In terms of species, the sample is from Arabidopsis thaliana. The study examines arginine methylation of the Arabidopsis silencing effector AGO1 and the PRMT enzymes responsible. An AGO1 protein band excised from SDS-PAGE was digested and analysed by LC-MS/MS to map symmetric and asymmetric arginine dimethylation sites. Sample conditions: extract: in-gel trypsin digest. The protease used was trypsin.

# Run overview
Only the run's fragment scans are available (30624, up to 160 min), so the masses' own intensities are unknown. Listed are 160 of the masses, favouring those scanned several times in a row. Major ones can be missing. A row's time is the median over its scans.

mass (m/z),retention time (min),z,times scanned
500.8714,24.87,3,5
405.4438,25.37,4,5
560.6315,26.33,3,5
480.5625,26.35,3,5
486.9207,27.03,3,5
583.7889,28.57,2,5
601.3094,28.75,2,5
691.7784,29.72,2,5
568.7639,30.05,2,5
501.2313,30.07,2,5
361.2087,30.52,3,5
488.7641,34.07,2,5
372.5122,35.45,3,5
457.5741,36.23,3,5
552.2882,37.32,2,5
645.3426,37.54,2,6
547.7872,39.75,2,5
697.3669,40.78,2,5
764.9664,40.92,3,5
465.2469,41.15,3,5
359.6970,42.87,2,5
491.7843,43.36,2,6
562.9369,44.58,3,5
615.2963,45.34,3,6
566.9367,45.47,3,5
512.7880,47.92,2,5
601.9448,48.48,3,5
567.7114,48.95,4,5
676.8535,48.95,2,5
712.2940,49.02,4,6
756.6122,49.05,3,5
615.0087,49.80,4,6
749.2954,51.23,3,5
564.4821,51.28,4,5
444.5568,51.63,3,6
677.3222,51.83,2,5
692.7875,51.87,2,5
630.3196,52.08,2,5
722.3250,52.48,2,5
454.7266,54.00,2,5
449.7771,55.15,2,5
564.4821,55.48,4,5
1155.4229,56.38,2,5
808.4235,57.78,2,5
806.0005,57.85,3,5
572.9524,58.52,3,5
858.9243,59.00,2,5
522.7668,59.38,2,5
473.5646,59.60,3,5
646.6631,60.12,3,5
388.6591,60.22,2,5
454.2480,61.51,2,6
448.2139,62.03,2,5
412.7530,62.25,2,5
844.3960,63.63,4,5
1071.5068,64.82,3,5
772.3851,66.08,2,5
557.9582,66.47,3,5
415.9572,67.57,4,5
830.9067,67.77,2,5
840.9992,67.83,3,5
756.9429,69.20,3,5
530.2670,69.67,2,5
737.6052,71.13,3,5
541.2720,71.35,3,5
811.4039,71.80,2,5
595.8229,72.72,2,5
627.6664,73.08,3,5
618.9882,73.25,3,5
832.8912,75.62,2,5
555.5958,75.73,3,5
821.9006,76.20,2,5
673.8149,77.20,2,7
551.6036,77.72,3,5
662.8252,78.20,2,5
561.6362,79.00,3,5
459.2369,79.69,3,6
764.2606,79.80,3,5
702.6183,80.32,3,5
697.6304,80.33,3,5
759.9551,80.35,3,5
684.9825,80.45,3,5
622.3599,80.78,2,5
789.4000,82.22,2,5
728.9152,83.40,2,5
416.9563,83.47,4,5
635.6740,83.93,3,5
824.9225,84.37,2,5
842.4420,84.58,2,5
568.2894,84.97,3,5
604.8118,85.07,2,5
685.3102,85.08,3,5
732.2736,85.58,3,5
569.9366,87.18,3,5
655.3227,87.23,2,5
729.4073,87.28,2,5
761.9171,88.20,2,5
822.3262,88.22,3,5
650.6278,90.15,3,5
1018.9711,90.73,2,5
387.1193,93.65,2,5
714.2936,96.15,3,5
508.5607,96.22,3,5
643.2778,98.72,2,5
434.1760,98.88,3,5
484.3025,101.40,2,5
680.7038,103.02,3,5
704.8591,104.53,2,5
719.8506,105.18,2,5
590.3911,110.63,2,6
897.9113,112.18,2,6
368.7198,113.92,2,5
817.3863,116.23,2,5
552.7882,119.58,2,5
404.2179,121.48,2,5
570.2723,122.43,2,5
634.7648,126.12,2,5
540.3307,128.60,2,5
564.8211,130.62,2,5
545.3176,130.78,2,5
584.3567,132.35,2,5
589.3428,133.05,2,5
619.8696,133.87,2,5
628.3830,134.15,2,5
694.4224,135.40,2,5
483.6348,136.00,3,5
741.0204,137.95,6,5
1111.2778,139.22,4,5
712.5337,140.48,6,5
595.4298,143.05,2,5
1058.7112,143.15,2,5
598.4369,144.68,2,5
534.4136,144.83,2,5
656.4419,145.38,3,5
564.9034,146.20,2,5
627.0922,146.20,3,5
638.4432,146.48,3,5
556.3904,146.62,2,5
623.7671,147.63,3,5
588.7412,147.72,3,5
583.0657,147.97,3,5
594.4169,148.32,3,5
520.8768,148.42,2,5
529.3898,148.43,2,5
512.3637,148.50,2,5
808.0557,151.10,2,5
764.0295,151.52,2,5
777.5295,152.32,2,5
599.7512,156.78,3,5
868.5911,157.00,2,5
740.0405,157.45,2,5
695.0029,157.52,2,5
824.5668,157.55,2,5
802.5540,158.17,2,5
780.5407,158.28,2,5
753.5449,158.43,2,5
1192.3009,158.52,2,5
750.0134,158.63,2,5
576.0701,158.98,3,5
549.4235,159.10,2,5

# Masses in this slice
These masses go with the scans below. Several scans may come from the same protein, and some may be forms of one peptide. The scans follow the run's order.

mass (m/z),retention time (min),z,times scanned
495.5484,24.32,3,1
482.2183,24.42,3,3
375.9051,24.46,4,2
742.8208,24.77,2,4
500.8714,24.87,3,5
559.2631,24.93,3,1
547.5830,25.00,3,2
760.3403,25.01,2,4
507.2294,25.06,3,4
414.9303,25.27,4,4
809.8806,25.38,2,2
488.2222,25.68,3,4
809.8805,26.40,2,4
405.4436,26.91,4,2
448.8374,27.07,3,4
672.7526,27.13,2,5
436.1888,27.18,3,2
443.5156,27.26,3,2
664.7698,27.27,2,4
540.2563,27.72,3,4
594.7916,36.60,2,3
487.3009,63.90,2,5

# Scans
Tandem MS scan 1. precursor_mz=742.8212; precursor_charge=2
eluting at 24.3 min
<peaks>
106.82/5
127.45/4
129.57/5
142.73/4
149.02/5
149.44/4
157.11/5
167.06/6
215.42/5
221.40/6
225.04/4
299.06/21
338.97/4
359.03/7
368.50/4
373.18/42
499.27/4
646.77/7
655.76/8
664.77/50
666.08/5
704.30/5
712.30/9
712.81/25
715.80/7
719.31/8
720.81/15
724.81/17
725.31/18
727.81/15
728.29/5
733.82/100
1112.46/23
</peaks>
Explained peaks:
y8: 728.29
y12: 1112.46
y14(2+) +TD: 664.77
b3 +RTD: 373.18
b14(2+): 655.76
y1-H2O: 157.11
b14-H2O(2+): 646.77
precursor-H2O(2+): 733.82
First choice: RTDAPSEGGEGSGSR with a sodium ion in place of a proton (+21.982 Da); the site is not settled 0.40
Source protein: Protein argonaute 1 (AGO1, O04379), if the peptide is right

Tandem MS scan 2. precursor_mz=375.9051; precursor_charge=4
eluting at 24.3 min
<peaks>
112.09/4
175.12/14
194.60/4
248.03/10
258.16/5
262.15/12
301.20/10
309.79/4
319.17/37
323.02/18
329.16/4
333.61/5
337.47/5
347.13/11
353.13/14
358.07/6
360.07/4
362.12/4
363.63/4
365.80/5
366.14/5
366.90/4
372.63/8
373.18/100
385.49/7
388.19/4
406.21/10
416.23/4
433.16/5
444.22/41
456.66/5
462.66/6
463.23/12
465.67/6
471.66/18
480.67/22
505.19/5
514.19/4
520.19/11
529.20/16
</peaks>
Explained peaks:
y1 +R: 175.12
y2 +S: 262.15
y3 +G: 319.17
y4 +S: 406.21
y5 +G: 463.23
y8(2+) +GGE[+37.9469]: 372.63
y10(2+) +SE: 480.67
y11(2+) +P: 529.20
b2 +RT: 258.16
b3 +D: 373.18
b4 +A: 444.22
y4-H2O: 388.19
y4-H2O(2+): 194.60
y8-H2O(2+): 363.63
y10-H2O(2+): 471.66
y11-H2O(2+): 520.19
a4: 416.23
Imm-R-NH3: 112.09
First choice: RTDAPSEGGEGSGSR plus a calcium ion in place of two protons (+37.947 Da), site not determined 0.90
Source protein: Protein argonaute 1 (AGO1, O04379)

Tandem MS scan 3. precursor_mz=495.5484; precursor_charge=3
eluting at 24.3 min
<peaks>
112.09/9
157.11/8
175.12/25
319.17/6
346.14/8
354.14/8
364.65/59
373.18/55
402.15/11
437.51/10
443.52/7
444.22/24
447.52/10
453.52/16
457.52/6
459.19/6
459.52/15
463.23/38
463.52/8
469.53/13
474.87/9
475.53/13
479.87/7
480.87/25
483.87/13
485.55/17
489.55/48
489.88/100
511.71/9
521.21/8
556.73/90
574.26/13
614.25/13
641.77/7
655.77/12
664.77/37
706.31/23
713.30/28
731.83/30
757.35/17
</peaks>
Compared with scan 2, the neutral mass is about 15.97 Da lighter. Shared peaks include that scan's b3, b4, y1, y3 and y5. Shifted by that mass, divided by the ion's charge: that scan's y11(2+) to 521.21.
Explained peaks:
y1 +R: 175.12
y3 +GS: 319.17
y5 +GS: 463.23
y8 +GGE: 706.31
y11(2+) +PSE[+21.9819]: 521.21
y12(2+) +A: 556.73
y13(2+) +D: 614.25
y14(2+) +T: 664.77
y14(3+): 443.52
b3 +RTD: 373.18
b4 +A: 444.22
b10(2+): 511.71
b14(2+): 655.77
y1-H2O: 157.11
y6-H2O: 574.26
precursor-H2O(3+): 489.55
precursor-NH3(3+): 489.88
Imm-R-NH3: 112.09
First choice: RTDAPSEGGEGSGSR with a sodium ion in place of a proton (+21.982 Da); the site is not settled 0.90
Source protein: Protein argonaute 1 (AGO1, O04379)

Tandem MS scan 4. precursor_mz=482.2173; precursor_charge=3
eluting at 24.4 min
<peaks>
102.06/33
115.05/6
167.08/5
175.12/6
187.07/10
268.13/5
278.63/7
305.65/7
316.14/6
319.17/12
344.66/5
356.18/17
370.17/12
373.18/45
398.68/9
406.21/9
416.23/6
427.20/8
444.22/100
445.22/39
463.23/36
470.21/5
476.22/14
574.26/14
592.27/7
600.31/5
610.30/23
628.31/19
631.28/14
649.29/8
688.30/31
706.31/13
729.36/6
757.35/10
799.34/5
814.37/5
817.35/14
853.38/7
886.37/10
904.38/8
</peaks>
Explained peaks:
y1 +R: 175.12
y3 +GS: 319.17
y4 +S: 406.21
y5 +G: 463.23
y6 +E: 592.27
y7 +G: 649.29
y8 +G: 706.31
y9 +E[-18.0106]: 817.35
y10 +S: 904.38
b3 +RTD: 373.18
b4 +A: 444.22
b6 +PS: 628.31
b7(2+) +E[-18.0106]: 370.17
b8(2+) +G: 398.68
b9 +G: 853.38
b9(2+): 427.20
y5-H2O: 445.22
y6-H2O: 574.26
y7-H2O: 631.28
y7-H2O(2+): 316.14
y8-H2O: 688.30
y8-H2O(2+): 344.66
y9-H2O: 799.34
y10-H2O: 886.37
b6-H2O: 610.30
b6-H2O(2+): 305.65
a4: 416.23
a6: 600.31
precursor-H2O(3+): 476.22
internal GG: 115.05
internal DA: 187.07
Imm-E: 102.06
First choice: RTDAPSE[-18.0106]GGEGSGSR 0.45 or RTDAPSEGGE[-18.0106]GSGSR 0.20
The peaks do not settle the modification site.
Source protein: Protein argonaute 1 (AGO1, O04379), if the peptide is right

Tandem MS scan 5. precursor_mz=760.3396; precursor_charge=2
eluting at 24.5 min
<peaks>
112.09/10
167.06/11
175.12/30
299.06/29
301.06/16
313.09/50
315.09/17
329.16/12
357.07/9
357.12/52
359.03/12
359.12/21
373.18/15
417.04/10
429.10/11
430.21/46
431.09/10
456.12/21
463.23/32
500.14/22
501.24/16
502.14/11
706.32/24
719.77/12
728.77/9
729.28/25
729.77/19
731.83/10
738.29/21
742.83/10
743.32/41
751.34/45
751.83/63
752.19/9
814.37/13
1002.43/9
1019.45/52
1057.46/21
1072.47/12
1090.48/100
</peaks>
Explained peaks:
y1 +R: 175.12
y5: 463.23
y11: 1019.45
y12 +A: 1090.48
b3 +RTD[+57.0215]: 430.21
b4 +A: 501.24
b7 +PSE: 814.37
b10 +GGE: 1057.46
y12-H2O: 1072.47
precursor-H2O(2+): 751.34
precursor-NH3(2+): 751.83
Imm-R-NH3: 112.09
First choice: RTD[+57.0215]APSEGGEGSGSR 0.40
Source protein: Protein argonaute 1 (AGO1, O04379), if the peptide is right

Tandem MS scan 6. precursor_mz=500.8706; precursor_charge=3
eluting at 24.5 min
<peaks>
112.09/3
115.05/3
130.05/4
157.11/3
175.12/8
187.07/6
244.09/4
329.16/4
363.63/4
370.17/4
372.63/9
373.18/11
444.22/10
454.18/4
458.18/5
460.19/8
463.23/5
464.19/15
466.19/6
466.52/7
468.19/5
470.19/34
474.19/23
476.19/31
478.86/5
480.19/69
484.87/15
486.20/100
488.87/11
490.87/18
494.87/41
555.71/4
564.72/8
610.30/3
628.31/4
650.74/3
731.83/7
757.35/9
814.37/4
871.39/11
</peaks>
Same neutral mass as scan 2, at another charge and at about the same time. The peaks in common include that scan's b3, b4, y1, y5 and y8(2+).
Explained peaks:
y1 +R: 175.12
y5: 463.23
y8(2+) +GGE[+37.9469]: 372.63
y12(2+): 564.72
b3 +RTD: 373.18
b4 +A: 444.22
b6 +PS: 628.31
b7 +E: 757.35
b8 +G: 814.37
b9 +G: 871.39
y1-H2O: 157.11
y8-H2O(2+): 363.63
y12-H2O(2+): 555.71
b6-H2O: 610.30
b7-H2O(2+): 370.17
precursor-H2O(3+): 494.87
internal EGG: 244.09
Imm-R-NH3: 112.09
First choice: RTDAPSEGGEGSGSR plus a calcium ion in place of two protons (+37.947 Da), site not determined 0.90
Source protein: Protein argonaute 1 (AGO1, O04379)

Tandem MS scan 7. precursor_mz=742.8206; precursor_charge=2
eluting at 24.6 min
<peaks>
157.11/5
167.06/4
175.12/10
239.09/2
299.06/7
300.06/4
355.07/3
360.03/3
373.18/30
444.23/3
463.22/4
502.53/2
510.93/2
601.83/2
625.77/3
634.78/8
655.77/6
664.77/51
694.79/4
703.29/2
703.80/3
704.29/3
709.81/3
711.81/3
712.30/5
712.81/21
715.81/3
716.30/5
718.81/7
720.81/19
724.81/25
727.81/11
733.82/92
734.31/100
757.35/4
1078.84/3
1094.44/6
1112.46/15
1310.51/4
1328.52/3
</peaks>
Explained peaks:
y1 +R: 175.12
y5: 463.22
y12: 1112.46
y14 +TD: 1328.52
y14(2+): 664.77
b3 +RTD: 373.18
b4 +A: 444.23
b7 +PSE: 757.35
b14: 1310.51
b14(2+): 655.77
y1-H2O: 157.11
y12-H2O: 1094.44
precursor-H2O(2+): 733.82
precursor-NH3(2+): 734.31
First choice: RTDAPSEGGEGSGSR + a sodium ion in place of a proton (+21.982 Da) (site open) 0.40
Source protein: Protein argonaute 1 (AGO1, O04379), if the peptide is right

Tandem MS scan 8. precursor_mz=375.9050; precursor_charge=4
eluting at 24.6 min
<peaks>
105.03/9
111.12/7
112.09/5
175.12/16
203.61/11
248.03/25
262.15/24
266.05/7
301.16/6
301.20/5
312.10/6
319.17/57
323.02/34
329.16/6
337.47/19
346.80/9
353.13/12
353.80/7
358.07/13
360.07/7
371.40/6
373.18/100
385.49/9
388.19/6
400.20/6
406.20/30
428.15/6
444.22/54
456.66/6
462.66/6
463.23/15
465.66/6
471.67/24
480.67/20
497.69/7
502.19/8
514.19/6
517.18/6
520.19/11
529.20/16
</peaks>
The same precursor as scan 2 and at about the same time. Recurring here: scan 2's b4, y1, y2, y3, y4, y5, y10(2+) and y11(2+).
Explained peaks:
y1 +R: 175.12
y2 +S: 262.15
y3 +G: 319.17
y4 +S: 406.20
y4(2+): 203.61
y5 +G: 463.23
y10(2+): 480.67
y11(2+) +P: 529.20
b3 +RTD: 373.18
b4 +A: 444.22
y3-H2O: 301.16
y4-H2O: 388.19
y9-H2O(2+): 428.15
y10-H2O(2+): 471.67
y11-H2O(2+): 520.19
precursor-H2O(4+): 371.40
Imm-R-NH3: 112.09
First choice: RTDAPSEGGEGSGSR + a calcium ion in place of two protons (+37.947 Da) (site open) 0.90
Source protein: Protein argonaute 1 (AGO1, O04379)

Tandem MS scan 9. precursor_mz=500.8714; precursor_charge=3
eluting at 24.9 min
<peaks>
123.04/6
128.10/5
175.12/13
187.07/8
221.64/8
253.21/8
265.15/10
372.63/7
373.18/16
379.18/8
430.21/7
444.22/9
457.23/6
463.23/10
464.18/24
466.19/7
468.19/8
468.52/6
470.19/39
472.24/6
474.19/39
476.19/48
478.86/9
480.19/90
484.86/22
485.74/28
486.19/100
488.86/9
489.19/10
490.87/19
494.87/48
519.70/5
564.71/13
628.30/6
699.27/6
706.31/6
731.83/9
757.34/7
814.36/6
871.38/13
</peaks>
The same neutral mass as scan 2, at another charge. Recurring here: that scan's b3, b4, y1, y5 and y8(2+).
Explained peaks:
y1 +R: 175.12
y5: 463.23
y8(2+) +GGE[+37.9469]: 372.63
y12(2+): 564.71
b3 +RTD: 373.18
b4 +A: 444.22
b6 +PS: 628.30
b7 +E: 757.34
b7(2+): 379.18
b8 +G: 814.36
b9 +G: 871.38
b10(2+) +E[+37.9469]: 519.70
precursor-H2O(3+): 494.87
First choice: RTDAPSEGGEGSGSR with a calcium ion in place of two protons (+37.947 Da) (unlocalised) 0.90
Source protein: Protein argonaute 1 (AGO1, O04379)

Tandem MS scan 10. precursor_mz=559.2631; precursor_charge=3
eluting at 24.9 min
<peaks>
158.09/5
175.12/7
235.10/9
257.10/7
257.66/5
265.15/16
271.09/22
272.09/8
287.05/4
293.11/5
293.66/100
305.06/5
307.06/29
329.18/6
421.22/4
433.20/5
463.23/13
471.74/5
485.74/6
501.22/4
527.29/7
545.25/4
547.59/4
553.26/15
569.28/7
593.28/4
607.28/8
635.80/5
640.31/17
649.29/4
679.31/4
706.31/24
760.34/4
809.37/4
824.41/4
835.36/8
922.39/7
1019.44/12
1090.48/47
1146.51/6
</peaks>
Against scan 9, the neutral mass is about 175.18 Da heavier. Shared peaks include scan 9's y1 and y5. Shifted by that mass, divided by the ion's charge: scan 9's b10(2+) to 607.28 (b11(2+) here).
Explained peaks:
y1 +R: 175.12
y5: 463.23
y7 +GE: 649.29
y8 +G: 706.31
y9 +E: 835.36
y10 +S: 922.39
y11 +P: 1019.44
y12 +A: 1090.48
y15(2+) +RTD[+57.0215]: 760.34
b4(2+): 293.66
b5(2+) +A: 329.18
b7(2+) +PS: 421.22
b8(2+) +E: 485.74
b11(2+) +GGE: 607.28
b12(2+) +G: 635.80
b13(2+) +S: 679.31
y1-NH3: 158.09
y11-H2O(2+): 501.22
b4-NH3: 569.28
b5-NH3: 640.31
b7-NH3: 824.41
precursor-H2O(3+): 553.26
First choice: RRTD[+57.0215]APSEGGEGSGSR 0.70
Source protein: Protein argonaute 1 (AGO1, O04379), if the peptide is right

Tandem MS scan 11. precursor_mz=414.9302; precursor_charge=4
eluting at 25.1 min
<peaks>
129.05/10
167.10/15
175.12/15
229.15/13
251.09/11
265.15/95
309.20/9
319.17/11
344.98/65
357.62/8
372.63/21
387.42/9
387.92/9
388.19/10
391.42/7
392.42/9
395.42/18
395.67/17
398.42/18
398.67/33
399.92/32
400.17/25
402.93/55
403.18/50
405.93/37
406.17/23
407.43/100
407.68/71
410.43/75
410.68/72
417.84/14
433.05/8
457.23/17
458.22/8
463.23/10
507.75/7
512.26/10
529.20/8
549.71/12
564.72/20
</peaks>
Explained peaks:
y1 +R: 175.12
y3 +GS: 319.17
y5 +GS: 463.23
y8(2+) +GGE[+37.9469]: 372.63
y11(2+) +PSE: 529.20
y12(2+) +A: 564.72
b4(2+): 265.15
b8(2+): 457.23
b12(3+): 417.84
y4-H2O: 388.19
b4-NH3: 512.26
precursor-H2O(4+): 410.43
precursor-NH3(4+): 410.68
First choice: RRTDAPSEGGEGSGSR plus a calcium ion in place of two protons (+37.947 Da), site not determined 0.40
Source protein: Protein argonaute 1 (AGO1, O04379), if the peptide is right

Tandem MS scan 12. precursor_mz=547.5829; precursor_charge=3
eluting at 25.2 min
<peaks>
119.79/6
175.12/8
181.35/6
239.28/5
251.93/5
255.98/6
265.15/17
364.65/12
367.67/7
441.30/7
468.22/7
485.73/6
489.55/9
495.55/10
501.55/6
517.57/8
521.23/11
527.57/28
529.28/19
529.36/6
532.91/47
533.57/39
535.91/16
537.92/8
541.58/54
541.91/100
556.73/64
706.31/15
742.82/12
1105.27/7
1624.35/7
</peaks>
Explained peaks:
y1 +R: 175.12
y8: 706.31
y12(2+): 556.73
y15(2+) +RTD: 742.82
y15(3+): 495.55
b4: 529.28
b4(2+): 265.15
b8(2+): 468.22
precursor-H2O(3+): 541.58
precursor-NH3(3+): 541.91
First choice: RRTDAPSEGGEGSGSR plus a sodium ion in place of a proton (+21.982 Da), site not determined 0.40
Source protein: Protein argonaute 1 (AGO1, O04379), if the peptide is right

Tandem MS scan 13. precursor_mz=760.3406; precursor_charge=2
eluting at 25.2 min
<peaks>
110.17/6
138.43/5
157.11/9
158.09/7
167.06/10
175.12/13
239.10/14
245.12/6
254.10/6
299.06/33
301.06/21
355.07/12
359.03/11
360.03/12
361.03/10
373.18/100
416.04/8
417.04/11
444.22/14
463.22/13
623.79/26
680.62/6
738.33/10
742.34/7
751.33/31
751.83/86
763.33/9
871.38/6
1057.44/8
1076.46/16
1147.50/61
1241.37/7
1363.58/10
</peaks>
Against scan 9, this peptide measures about 19.07 Da heavier. Recurring here: that scan's b3, b4, b9, y1 and y5.
Explained peaks:
y1 +R: 175.12
y5: 463.22
y8 +GGE[+57.0215]: 763.33
y11 +PSE: 1076.46
y12 +A: 1147.50
y14 +TD: 1363.58
b3 +RTD: 373.18
b4 +A: 444.22
b9: 871.38
b10 +E[+57.0215]: 1057.44
y1-H2O: 157.11
y1-NH3: 158.09
y2-NH3: 245.12
precursor-H2O(2+): 751.33
precursor-NH3(2+): 751.83
First choice: RTDAPSEGGE[+57.0215]GSGSR 0.65 or RTDAPSE[+57.0215]GGEGSGSR 0.05
The peaks do not settle the modification site.
Source protein: Protein argonaute 1 (AGO1, O04379), if the peptide is right

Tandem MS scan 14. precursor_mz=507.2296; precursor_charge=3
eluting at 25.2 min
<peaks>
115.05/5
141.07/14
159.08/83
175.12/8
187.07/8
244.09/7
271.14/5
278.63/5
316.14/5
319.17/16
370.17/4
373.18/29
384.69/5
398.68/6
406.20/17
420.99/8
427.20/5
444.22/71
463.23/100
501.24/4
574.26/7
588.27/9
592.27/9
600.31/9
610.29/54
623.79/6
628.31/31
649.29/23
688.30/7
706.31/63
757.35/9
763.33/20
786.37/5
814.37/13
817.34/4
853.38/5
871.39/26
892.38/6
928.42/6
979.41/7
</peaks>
Compared with scan 9, this peptide measures about 19.07 Da heavier. Shared peaks include that scan's b3, b4, b6, y1 and y5. Shifted by that mass, divided by the ion's charge: that scan's y12(2+) to 574.26.
Explained peaks:
y1 +R: 175.12
y3 +GS: 319.17
y4 +S: 406.20
y5 +G: 463.23
y6 +E: 592.27
y7 +G: 649.29
y8 +G: 706.31
y9 +E[+57.0215]: 892.38
y10 +S: 979.41
y12(2+) +AP: 574.26
b3 +RTD: 373.18
b4 +A: 444.22
b5(2+) +P: 271.14
b6 +S: 628.31
b7 +E[+57.0215]: 814.37
b8 +G: 871.39
b9 +G: 928.42
y7-H2O(2+): 316.14
y8-H2O: 688.30
b4-NH3: 427.20
b6-H2O: 610.29
b7-H2O(2+): 398.68
b8-H2O: 853.38
a6: 600.31
a7: 786.37
internal GG: 115.05
internal DA-CO: 159.08
internal DA: 187.07
internal E[+57.0215]G: 244.09
First choice: RTDAPSE[+57.0215]GGEGSGSR 0.60 or RTDAPSEGGE[+57.0215]GSGSR 0.15
The peaks do not settle the modification site.
Source protein: Protein argonaute 1 (AGO1, O04379), if the peptide is right

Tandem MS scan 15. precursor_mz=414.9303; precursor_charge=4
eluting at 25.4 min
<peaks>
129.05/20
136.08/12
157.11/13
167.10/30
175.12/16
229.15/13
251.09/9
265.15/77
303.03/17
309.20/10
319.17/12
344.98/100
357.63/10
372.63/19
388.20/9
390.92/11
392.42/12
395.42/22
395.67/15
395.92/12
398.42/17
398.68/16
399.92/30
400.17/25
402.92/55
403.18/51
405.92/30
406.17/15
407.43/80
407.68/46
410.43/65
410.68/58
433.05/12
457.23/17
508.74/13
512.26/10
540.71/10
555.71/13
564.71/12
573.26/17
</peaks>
Explained peaks:
y1 +R: 175.12
y3 +GS: 319.17
y8(2+): 372.63
y12(2+): 564.71
b2(2+) +RR: 157.11
b4(2+) +TD: 265.15
b8(2+): 457.23
y4-H2O: 388.20
y12-H2O(2+): 555.71
b4-NH3: 512.26
precursor-H2O(4+): 410.43
precursor-H2O(4+) 13C: 410.68
First choice: RRTDAPSEGGEGSGSR, carrying a calcium ion in place of two protons (+37.947 Da) at an undetermined site 0.40
Source protein: Protein argonaute 1 (AGO1, O04379), if the peptide is right

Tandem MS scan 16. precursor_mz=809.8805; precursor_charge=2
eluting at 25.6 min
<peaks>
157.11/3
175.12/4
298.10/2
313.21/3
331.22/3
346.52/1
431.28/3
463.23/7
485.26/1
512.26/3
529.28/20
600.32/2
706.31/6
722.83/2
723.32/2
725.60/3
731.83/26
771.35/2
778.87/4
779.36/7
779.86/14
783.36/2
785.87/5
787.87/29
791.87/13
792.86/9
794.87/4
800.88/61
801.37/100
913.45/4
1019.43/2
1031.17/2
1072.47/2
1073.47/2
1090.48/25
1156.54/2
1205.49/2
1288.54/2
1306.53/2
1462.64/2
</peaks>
Against scan 3, this peptide measures about 134.12 Da heavier. Shared peaks include scan 3's y1, y5 and y8. Shifted by that mass, divided by the ion's charge: scan 3's b14(2+) to 722.83 (b15(2+) here), y14(2+) to 731.83 (y15(2+) here).
Explained peaks:
y1 +R: 175.12
y5: 463.23
y8 +GGE: 706.31
y11 +PSE: 1019.43
y12 +A: 1090.48
y13 +D: 1205.49
y15 +RT: 1462.64
y15(2+): 731.83
b2 +RR: 313.21
b4 +TD: 529.28
b5 +A: 600.32
b8 +PSE: 913.45
b11 +GGE: 1156.54
b15(2+): 722.83
y1-H2O: 157.11
y12-H2O: 1072.47
y14-H2O: 1288.54
y15-NH3(2+): 723.32
b4-NH3: 512.26
precursor-H2O(2+): 800.88
precursor-NH3(2+): 801.37
y12-H2O 13C: 1073.47
First choice: RRTDAPSEGGEGSGSR 0.99
Source protein: Protein argonaute 1 (AGO1, O04379)

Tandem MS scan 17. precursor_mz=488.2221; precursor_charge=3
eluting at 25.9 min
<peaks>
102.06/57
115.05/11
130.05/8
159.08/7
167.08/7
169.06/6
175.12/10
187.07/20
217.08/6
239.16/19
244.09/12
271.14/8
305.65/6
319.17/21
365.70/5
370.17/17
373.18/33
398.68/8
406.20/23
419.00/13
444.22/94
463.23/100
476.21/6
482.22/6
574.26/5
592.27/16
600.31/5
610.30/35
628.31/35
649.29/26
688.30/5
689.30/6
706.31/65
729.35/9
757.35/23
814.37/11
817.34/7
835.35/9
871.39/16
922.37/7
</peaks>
Compared with scan 3, this peptide measures about 21.98 Da lighter. Recurring here: scan 3's b3, b4, y1, y3, y5 and y8.
Explained peaks:
y1 +R: 175.12
y3 +GS: 319.17
y4 +S: 406.20
y5 +G: 463.23
y6 +E: 592.27
y7 +G: 649.29
y8 +G: 706.31
y9 +E: 835.35
b3 +RTD: 373.18
b4 +A: 444.22
b5(2+) +P: 271.14
b6 +S: 628.31
b7 +E: 757.35
b8 +G: 814.37
b9 +G: 871.39
y6-H2O: 574.26
y8-H2O: 688.30
y9-H2O: 817.34
b6-H2O: 610.30
b6-H2O(2+): 305.65
b7-H2O(2+): 370.17
b8-H2O(2+): 398.68
a6: 600.31
a7: 729.35
precursor-H2O(3+): 482.22
internal GG: 115.05
internal DA-CO: 159.08
internal DA: 187.07
internal TD: 217.08
internal EGG: 244.09
Imm-E: 102.06
First choice: RTDAPSEGGEGSGSR 0.99
Source protein: Protein argonaute 1 (AGO1, O04379)

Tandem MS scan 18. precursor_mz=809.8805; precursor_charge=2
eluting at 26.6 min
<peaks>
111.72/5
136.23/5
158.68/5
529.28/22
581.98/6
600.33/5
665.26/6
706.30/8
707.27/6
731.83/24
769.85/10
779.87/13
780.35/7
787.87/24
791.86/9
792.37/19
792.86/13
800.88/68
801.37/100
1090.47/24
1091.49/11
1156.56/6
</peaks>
Same precursor as scan 16. Recurring here: scan 16's b4, b5, b11, y8, y12 and y15(2+).
Explained peaks:
y8: 706.30
y12: 1090.47
y15(2+) +RTD: 731.83
b4: 529.28
b5 +A: 600.33
b11: 1156.56
precursor-H2O(2+): 800.88
precursor-NH3(2+): 801.37
First choice: RRTDAPSEGGEGSGSR 0.90
Source protein: Protein argonaute 1 (AGO1, O04379)

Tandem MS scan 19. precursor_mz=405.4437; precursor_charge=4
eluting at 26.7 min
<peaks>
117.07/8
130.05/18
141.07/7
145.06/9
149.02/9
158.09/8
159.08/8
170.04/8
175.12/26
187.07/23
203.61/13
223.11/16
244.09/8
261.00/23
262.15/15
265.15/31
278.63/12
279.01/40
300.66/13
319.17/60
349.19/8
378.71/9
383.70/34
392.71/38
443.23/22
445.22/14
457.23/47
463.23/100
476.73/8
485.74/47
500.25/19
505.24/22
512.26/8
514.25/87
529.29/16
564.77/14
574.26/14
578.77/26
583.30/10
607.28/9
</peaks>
Same neutral mass as scan 16, in a different charge state. Shared peaks include scan 16's b4, y1 and y5.
Explained peaks:
y1 +R: 175.12
y2 +S: 262.15
y3 +G: 319.17
y4(2+) +S: 203.61
y5 +G: 463.23
b4: 529.29
b4(2+): 265.15
b5(2+) +A: 300.66
b6(2+) +P: 349.19
b7(2+) +S: 392.71
b8(2+) +E: 457.23
b9(2+) +G: 485.74
b10(2+) +G: 514.25
b11(2+) +E: 578.77
b12(2+) +G: 607.28
y1-NH3: 158.09
y5-H2O: 445.22
y5-H2O(2+): 223.11
y6-H2O: 574.26
b4-NH3: 512.26
b5-NH3: 583.30
b7-H2O(2+): 383.70
b9-H2O(2+): 476.73
b10-H2O(2+): 505.24
internal GS-CO: 117.07
internal GS: 145.06
internal DA-CO: 159.08
internal DA: 187.07
internal EGG: 244.09
First choice: RRTDAPSEGGEGSGSR 0.99
Source protein: Protein argonaute 1 (AGO1, O04379)

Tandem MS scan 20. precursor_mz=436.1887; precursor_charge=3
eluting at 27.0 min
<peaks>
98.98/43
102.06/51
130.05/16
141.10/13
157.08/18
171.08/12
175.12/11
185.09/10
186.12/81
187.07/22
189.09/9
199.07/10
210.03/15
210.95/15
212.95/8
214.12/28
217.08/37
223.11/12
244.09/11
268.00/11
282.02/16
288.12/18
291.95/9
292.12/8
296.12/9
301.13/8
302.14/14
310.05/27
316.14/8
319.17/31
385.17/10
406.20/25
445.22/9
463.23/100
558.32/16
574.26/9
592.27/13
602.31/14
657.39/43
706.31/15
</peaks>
Compared with scan 17, this peptide measures about 156.10 Da lighter. Shared peaks include that scan's y1, y3, y4, y5, y6 and y8. Moved by the same mass: scan 17's b3 to 217.08 (b2 here), b4 to 288.12 (b3 here).
Explained peaks:
y1 +R: 175.12
y3 +GS: 319.17
y4 +S: 406.20
y5 +G: 463.23
y6 +E: 592.27
y8 +GG: 706.31
b2 +TD: 217.08
b3 +A: 288.12
b4 +P: 385.17
y3-NH3: 302.14
y5-H2O: 445.22
y5-H2O(2+): 223.11
y6-H2O: 574.26
y7-H2O(2+): 316.14
b2-H2O: 199.07
a2: 189.09
internal EGG: 244.09
Imm-E: 102.06
First choice: TDAPSEGGEGSGSR 0.99
Source protein: Protein argonaute 1 (AGO1, O04379)

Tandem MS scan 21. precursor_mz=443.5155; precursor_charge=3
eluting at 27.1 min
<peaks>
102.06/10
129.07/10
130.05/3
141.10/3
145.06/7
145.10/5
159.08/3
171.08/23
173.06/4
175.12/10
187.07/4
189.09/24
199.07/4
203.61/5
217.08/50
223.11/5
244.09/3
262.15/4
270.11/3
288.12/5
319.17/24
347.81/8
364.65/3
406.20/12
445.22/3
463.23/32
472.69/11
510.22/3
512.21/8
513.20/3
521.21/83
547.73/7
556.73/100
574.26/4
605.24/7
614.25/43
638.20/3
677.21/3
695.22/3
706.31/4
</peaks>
Against scan 20, the neutral mass is about 21.98 Da heavier. Shared peaks include scan 20's b2, b3, y1, y3, y4, y5 and y8.
Explained peaks:
y1 +R: 175.12
y2 +S: 262.15
y3 +G: 319.17
y4 +S: 406.20
y4(2+): 203.61
y5 +G: 463.23
y8 +GGE: 706.31
y10(2+) +SE[+21.9819]: 472.69
y11(2+) +P: 521.21
y11(3+): 347.81
y12(2+) +A: 556.73
y13(2+) +D: 614.25
b2 +TD: 217.08
b3 +A: 288.12
y5-H2O: 445.22
y5-H2O(2+): 223.11
y6-H2O: 574.26
y11-H2O(2+): 512.21
y12-H2O(2+): 547.73
y13-H2O(2+): 605.24
b2-H2O: 199.07
b3-H2O: 270.11
a2: 189.09
internal GS: 145.06
internal DA-CO: 159.08
internal DA: 187.07
internal GGE: 244.09
Imm-E: 102.06
First choice: TDAPSEGGEGSGSR plus a sodium ion in place of a proton (+21.982 Da), site not determined 0.90
Source protein: Protein argonaute 1 (AGO1, O04379)

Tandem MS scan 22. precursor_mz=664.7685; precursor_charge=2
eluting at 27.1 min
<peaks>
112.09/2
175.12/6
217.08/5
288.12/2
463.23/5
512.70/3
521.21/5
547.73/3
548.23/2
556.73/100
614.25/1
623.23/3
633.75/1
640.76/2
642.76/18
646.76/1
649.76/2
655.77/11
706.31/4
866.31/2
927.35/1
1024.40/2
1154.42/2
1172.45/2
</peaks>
Explained peaks: nothing assigned
First choice: none found

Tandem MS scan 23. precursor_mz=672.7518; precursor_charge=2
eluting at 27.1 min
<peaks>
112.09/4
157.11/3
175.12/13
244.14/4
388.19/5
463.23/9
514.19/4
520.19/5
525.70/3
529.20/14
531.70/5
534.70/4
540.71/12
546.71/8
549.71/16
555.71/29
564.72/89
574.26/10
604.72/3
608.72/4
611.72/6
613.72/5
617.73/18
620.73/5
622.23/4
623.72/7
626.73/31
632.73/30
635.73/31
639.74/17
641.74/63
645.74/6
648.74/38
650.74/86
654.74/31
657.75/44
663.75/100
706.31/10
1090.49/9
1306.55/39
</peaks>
Explained peaks:
y1 +R: 175.12
y5: 463.23
y8 +GGE: 706.31
y11(2+) +PSE[+37.9469]: 529.20
y12(2+) +A: 564.72
y13(2+) +D: 622.23
y1-H2O: 157.11
y2-H2O: 244.14
y4-H2O: 388.19
y6-H2O: 574.26
y11-H2O(2+): 520.19
y12-H2O(2+): 555.71
y13-NH3(2+): 613.72
precursor-H2O(2+): 663.75
Imm-R-NH3: 112.09
First choice: TDAPSEGGEGSGSR, carrying a calcium ion in place of two protons (+37.947 Da) at an undetermined site 0.40
Source protein: Protein argonaute 1 (AGO1, O04379), if the peptide is right

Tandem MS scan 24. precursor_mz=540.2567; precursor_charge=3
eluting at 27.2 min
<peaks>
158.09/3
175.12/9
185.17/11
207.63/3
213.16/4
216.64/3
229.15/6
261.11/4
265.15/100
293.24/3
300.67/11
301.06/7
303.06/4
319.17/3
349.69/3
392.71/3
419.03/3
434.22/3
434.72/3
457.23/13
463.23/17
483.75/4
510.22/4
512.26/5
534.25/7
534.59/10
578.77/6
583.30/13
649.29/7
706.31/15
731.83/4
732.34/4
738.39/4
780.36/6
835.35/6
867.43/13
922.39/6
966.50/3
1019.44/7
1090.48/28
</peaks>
The same neutral mass as scan 16, in a different charge state, but 2 min later. Shared peaks include scan 16's y1, y5, y8, y11, y12 and y15(2+).
Explained peaks:
y1 +R: 175.12
y3 +GS: 319.17
y5 +GS: 463.23
y7 +GE: 649.29
y8 +G: 706.31
y9 +E: 835.35
y10 +S: 922.39
y11 +P: 1019.44
y11(2+): 510.22
y12 +A: 1090.48
y15(2+) +RTD: 731.83
b3(2+) +RRT: 207.63
b4(2+) +D: 265.15
b5(2+) +A: 300.67
b7(2+) +PS: 392.71
b8(2+) +E: 457.23
b11(2+) +GGE: 578.77
y1-NH3: 158.09
b4-NH3: 512.26
b5-NH3: 583.30
precursor-H2O(3+): 534.25
precursor-NH3(3+): 534.59
First choice: RRTDAPSEGGEGSGSR 0.99
Source protein: Protein argonaute 1 (AGO1, O04379)

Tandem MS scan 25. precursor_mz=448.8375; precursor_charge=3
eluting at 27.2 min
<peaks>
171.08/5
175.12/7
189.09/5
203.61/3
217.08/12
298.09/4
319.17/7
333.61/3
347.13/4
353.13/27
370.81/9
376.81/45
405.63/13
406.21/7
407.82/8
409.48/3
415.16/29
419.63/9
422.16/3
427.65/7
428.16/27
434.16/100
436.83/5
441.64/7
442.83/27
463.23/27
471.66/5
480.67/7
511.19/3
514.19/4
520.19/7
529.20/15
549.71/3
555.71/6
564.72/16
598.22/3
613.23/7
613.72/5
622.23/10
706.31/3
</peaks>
Relative to scan 20, this peptide measures about 37.95 Da heavier. Recurring here: scan 20's b2, y1, y3, y4, y5 and y8.
Explained peaks:
y1 +R: 175.12
y3 +GS: 319.17
y4 +S: 406.21
y4(2+): 203.61
y5 +G: 463.23
y8 +GGE: 706.31
y10(2+) +SE[+37.9469]: 480.67
y11(2+) +P: 529.20
y11(3+): 353.13
y12(2+) +A: 564.72
y12(3+): 376.81
y13(2+) +D: 622.23
y13(3+): 415.16
b2 +TD: 217.08
y10-H2O(2+): 471.66
y11-H2O(2+): 520.19
y12-H2O(2+): 555.71
y13-H2O(2+): 613.23
y13-NH3(2+): 613.72
a2: 189.09
precursor-H2O(3+): 442.83
First choice: TDAPSEGGEGSGSR + a calcium ion in place of two protons (+37.947 Da) (site open) 0.90
Source protein: Protein argonaute 1 (AGO1, O04379)

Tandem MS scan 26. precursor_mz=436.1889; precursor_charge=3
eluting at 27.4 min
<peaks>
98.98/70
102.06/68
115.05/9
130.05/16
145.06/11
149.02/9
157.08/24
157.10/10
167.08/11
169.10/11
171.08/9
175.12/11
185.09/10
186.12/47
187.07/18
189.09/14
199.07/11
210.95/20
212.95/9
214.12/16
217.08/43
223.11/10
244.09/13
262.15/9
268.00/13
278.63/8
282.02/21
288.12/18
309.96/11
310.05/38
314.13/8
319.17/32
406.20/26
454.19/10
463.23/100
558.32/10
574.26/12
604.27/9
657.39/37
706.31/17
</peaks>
Same precursor as scan 20 and at about the same time. Recurring here: that scan's b2, b3, y1, y3, y4, y5 and y8.
Explained peaks:
y1 +R: 175.12
y2 +S: 262.15
y3 +G: 319.17
y4 +S: 406.20
y5 +G: 463.23
y8 +GGE: 706.31
b2 +TD: 217.08
b3 +A: 288.12
y5-H2O(2+): 223.11
y6-H2O: 574.26
b2-H2O: 199.07
b5-H2O: 454.19
a2: 189.09
internal EGG: 244.09
internal PSE: 314.13
Imm-E: 102.06
First choice: TDAPSEGGEGSGSR 0.99
Source protein: Protein argonaute 1 (AGO1, O04379)

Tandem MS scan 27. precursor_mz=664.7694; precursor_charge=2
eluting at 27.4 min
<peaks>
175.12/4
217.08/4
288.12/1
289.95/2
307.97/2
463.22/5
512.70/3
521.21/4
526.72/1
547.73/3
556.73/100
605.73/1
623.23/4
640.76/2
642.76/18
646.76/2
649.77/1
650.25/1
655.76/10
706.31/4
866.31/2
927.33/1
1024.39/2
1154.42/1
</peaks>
Explained peaks:
y1 +R: 175.12
y5: 463.22
y8 +GGE: 706.31
y11(2+) +PSE[+21.9819]: 521.21
y12(2+) +A: 556.73
b2 +TD: 217.08
b3 +A: 288.12
b6 +PSE[+21.9819]: 623.23
b9 +GGE: 866.31
b13: 1154.42
y10-NH3: 927.33
y11-NH3: 1024.39
y11-NH3(2+): 512.70
y12-H2O(2+): 547.73
y13-NH3(2+): 605.73
precursor-H2O(2+): 655.76
First choice: TDAPSEGGEGSGSR and a sodium ion in place of a proton (+21.982 Da), position not fixed by the fragments 0.40
Source protein: Protein argonaute 1 (AGO1, O04379), if the peptide is right

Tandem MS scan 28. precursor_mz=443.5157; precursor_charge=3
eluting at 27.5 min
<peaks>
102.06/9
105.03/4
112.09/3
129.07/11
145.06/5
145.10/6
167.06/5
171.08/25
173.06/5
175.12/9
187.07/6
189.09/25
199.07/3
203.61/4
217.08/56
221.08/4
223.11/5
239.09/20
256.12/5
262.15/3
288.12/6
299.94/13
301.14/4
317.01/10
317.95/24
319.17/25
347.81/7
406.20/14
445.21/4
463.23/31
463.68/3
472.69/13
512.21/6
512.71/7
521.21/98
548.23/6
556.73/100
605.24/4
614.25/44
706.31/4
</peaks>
The same precursor as scan 21 and at about the same time. Shared peaks include that scan's y4(2+), y5, y8, y10(2+), y11(2+), y11(3+), y12(2+) and y13(2+).
Explained peaks:
y1 +R: 175.12
y2 +S: 262.15
y3 +G: 319.17
y4 +S: 406.20
y4(2+): 203.61
y5 +G: 463.23
y8 +GGE: 706.31
y10(2+) +SE[+21.9819]: 472.69
y11(2+) +P: 521.21
y11(3+): 347.81
y12(2+) +A: 556.73
y13(2+) +D: 614.25
b2 +TD: 217.08
b3 +A: 288.12
y5-H2O: 445.21
y5-H2O(2+): 223.11
y10-H2O(2+): 463.68
y11-H2O(2+): 512.21
y13-H2O(2+): 605.24
b2-H2O: 199.07
a2: 189.09
internal GS: 145.06
internal DA: 187.07
Imm-E: 102.06
Imm-R-NH3: 112.09
y11-H2O(2+) 13C: 512.71
First choice: TDAPSEGGEGSGSR and a sodium ion in place of a proton (+21.982 Da), position not fixed by the fragments 0.90
Source protein: Protein argonaute 1 (AGO1, O04379)

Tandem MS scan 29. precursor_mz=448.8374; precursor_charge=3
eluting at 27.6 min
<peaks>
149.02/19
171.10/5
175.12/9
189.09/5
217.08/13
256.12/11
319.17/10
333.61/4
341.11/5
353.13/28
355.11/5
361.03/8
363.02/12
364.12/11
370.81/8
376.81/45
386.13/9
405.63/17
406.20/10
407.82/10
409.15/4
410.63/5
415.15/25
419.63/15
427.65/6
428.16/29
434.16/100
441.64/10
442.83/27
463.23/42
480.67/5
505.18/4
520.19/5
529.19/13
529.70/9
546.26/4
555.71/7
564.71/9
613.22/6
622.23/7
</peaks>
Same precursor as scan 25 and at about the same time. Recurring here: that scan's y4, y5, y10(2+), y11(3+), y12(2+), y12(3+), y13(2+) and y13(3+).
Explained peaks:
y1 +R: 175.12
y3 +GS: 319.17
y4 +S: 406.20
y5 +G: 463.23
y10(2+): 480.67
y11(3+) +P: 353.13
y12(2+) +A: 564.71
y12(3+): 376.81
y13(2+) +D: 622.23
y13(3+): 415.15
b2 +TD: 217.08
y11-H2O(2+): 520.19
y12-H2O(2+): 555.71
y13-H2O(2+): 613.22
a2: 189.09
precursor-H2O(3+): 442.83
First choice: TDAPSEGGEGSGSR + a calcium ion in place of two protons (+37.947 Da) (site open) 0.90
Source protein: Protein argonaute 1 (AGO1, O04379)

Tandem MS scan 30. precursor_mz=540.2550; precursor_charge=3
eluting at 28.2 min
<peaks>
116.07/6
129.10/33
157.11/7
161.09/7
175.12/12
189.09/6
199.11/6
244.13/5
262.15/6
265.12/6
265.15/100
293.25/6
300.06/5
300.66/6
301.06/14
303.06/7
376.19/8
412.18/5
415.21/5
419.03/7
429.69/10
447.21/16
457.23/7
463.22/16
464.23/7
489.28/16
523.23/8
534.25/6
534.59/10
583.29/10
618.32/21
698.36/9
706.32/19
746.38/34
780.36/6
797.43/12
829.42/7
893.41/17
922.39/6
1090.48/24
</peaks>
The same neutral mass as scan 19, at another charge. Shared peaks include that scan's b4(2+), b5(2+), b8(2+), y1, y2 and y5.
Explained peaks:
y1 +R: 175.12
y2 +S: 262.15
y5 +GSG: 463.22
y8 +GGE: 706.32
y10 +SE: 922.39
y12 +AP: 1090.48
b2(2+) +RR: 157.11
b4(2+) +TD: 265.15
b5(2+) +A: 300.66
b8(2+) +PSE: 457.23
b5-NH3: 583.29
precursor-H2O(3+): 534.25
precursor-NH3(3+): 534.59
First choice: RRTDAPSEGGEGSGSR 0.99
Source protein: Protein argonaute 1 (AGO1, O04379)

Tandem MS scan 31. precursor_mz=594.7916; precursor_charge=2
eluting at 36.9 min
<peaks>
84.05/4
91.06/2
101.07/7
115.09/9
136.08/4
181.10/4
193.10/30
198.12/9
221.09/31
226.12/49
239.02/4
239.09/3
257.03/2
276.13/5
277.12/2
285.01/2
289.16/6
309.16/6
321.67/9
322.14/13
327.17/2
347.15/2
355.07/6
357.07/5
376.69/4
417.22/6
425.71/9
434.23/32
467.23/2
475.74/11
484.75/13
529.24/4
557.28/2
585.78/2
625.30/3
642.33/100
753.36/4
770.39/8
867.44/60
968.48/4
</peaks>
Explained peaks:
y3 +GGR: 289.16
y4 +Q: 417.22
y6 +PQ: 642.33
y6(2+): 321.67
y7 +Q: 770.39
y8 +P: 867.44
y8(2+): 434.23
y9 +T: 968.48
y9(2+): 484.75
b2 +GY: 221.09
b3 +T: 322.14
y6-NH3: 625.30
y7-NH3: 753.36
y8-NH3(2+): 425.71
y9-H2O(2+): 475.74
y10-H2O(2+): 557.28
b5-H2O: 529.24
a2: 193.10
precursor-H2O(2+): 585.78
internal PQ-CO: 198.12
internal PQ: 226.12
internal TPQ-H2O: 309.16
internal TPQ: 327.17
Imm-Q-NH3: 84.05
Imm-Q: 101.07
Imm-Y: 136.08
First choice: GYTPQPQQGGR 0.99
Source protein: Protein argonaute 1 (AGO1, O04379)

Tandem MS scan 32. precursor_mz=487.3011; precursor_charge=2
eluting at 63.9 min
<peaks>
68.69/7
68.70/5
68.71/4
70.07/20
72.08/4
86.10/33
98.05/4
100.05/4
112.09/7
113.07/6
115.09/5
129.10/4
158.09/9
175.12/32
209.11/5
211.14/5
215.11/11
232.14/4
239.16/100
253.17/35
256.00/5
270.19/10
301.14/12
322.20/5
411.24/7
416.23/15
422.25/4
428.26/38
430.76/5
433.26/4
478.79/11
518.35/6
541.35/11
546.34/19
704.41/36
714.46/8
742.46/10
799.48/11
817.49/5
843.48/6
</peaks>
Explained peaks:
y1 +R: 175.12
y2 +G: 232.14
y4 +PV: 428.26
y5 +I: 541.35
y6 +Y: 704.41
y7(2+) +R: 430.76
b2 +IR: 270.19
b3 +Y: 433.26
b4 +I: 546.34
b5(2+) +P: 322.20
b6 +V: 742.46
b7 +G: 799.48
y1-NH3: 158.09
y2-NH3: 215.11
y4-NH3: 411.24
y7-NH3: 843.48
y7-NH3(2+): 422.25
b2-NH3: 253.17
b3-NH3: 416.23
a4: 518.35
a6: 714.46
precursor-NH3(2+): 478.79
internal IP: 211.14
Imm-P: 70.07
Imm-V: 72.08
Imm-L/I: 86.10
Imm-R-NH3: 112.09
First choice: IRYIPVGR 0.99
Source protein: a variant or close relative of Protein argonaute 1 (AGO1, O04379)

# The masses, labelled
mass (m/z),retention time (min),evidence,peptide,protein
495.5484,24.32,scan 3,RTDAPSEGGEGSGSR with a sodium ion in place of a proton (+21.982 Da) (unlocalised),AGO1
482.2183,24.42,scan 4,RTDAPSE[-18.0106]GGEGSGSR (only a guess),"AGO1, if the peptide is right"
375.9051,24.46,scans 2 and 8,"RTDAPSEGGEGSGSR, carrying a calcium ion in place of two protons (+37.947 Da) at an undetermined site",AGO1
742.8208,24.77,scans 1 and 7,"RTDAPSEGGEGSGSR plus a sodium ion in place of a proton (+21.982 Da), site not determined (only a guess)","AGO1, if the peptide is right"
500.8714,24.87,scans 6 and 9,RTDAPSEGGEGSGSR with a calcium ion in place of two protons (+37.947 Da) (unlocalised),AGO1
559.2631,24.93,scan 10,RRTD[+57.0215]APSEGGEGSGSR (uncertain),"AGO1, if the peptide is right"
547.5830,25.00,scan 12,"RRTDAPSEGGEGSGSR, carrying a sodium ion in place of a proton (+21.982 Da) at an undetermined site (only a guess)","AGO1, if the peptide is right"
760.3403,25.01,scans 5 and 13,RTDAPSEGGE[+57.0215]GSGSR (uncertain),"AGO1, if the peptide is right"
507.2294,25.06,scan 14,RTDAPSE[+57.0215]GGEGSGSR (uncertain),"AGO1, if the peptide is right"
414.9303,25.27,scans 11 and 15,"RRTDAPSEGGEGSGSR and a calcium ion in place of two protons (+37.947 Da), position not fixed by the fragments (only a guess)","AGO1, if the peptide is right"
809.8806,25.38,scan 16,RRTDAPSEGGEGSGSR,AGO1
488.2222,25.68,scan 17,RTDAPSEGGEGSGSR,AGO1
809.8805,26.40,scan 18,RRTDAPSEGGEGSGSR,AGO1
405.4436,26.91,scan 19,RRTDAPSEGGEGSGSR,AGO1
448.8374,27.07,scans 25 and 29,"TDAPSEGGEGSGSR plus a calcium ion in place of two protons (+37.947 Da), site not determined",AGO1
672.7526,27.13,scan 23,TDAPSEGGEGSGSR with a calcium ion in place of two protons (+37.947 Da) (unlocalised) (only a guess),"AGO1, if the peptide is right"
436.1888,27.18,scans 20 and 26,TDAPSEGGEGSGSR,AGO1
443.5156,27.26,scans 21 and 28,TDAPSEGGEGSGSR with a sodium ion in place of a proton (+21.982 Da) (unlocalised),AGO1
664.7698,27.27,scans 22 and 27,"TDAPSEGGEGSGSR and a sodium ion in place of a proton (+21.982 Da), position not fixed by the fragments (only a guess)","AGO1, if the peptide is right"
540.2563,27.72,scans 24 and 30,RRTDAPSEGGEGSGSR,AGO1
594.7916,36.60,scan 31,GYTPQPQQGGR,AGO1
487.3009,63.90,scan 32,IRYIPVGR,a variant or close relative of AGO1

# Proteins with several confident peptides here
- Scans 2, 3, 6, 8, 9, 16, 17, 18, 19, 20, 21, 24, 25, 26, 28, 29, 30, 31 and 32: 5 peptides of Protein argonaute 1 (AGO1, O04379) or of its close relatives. Scans 1, 4, 5, 7, 10, 11, 12, 13, 14, 15, 23 and 27 may belong here too.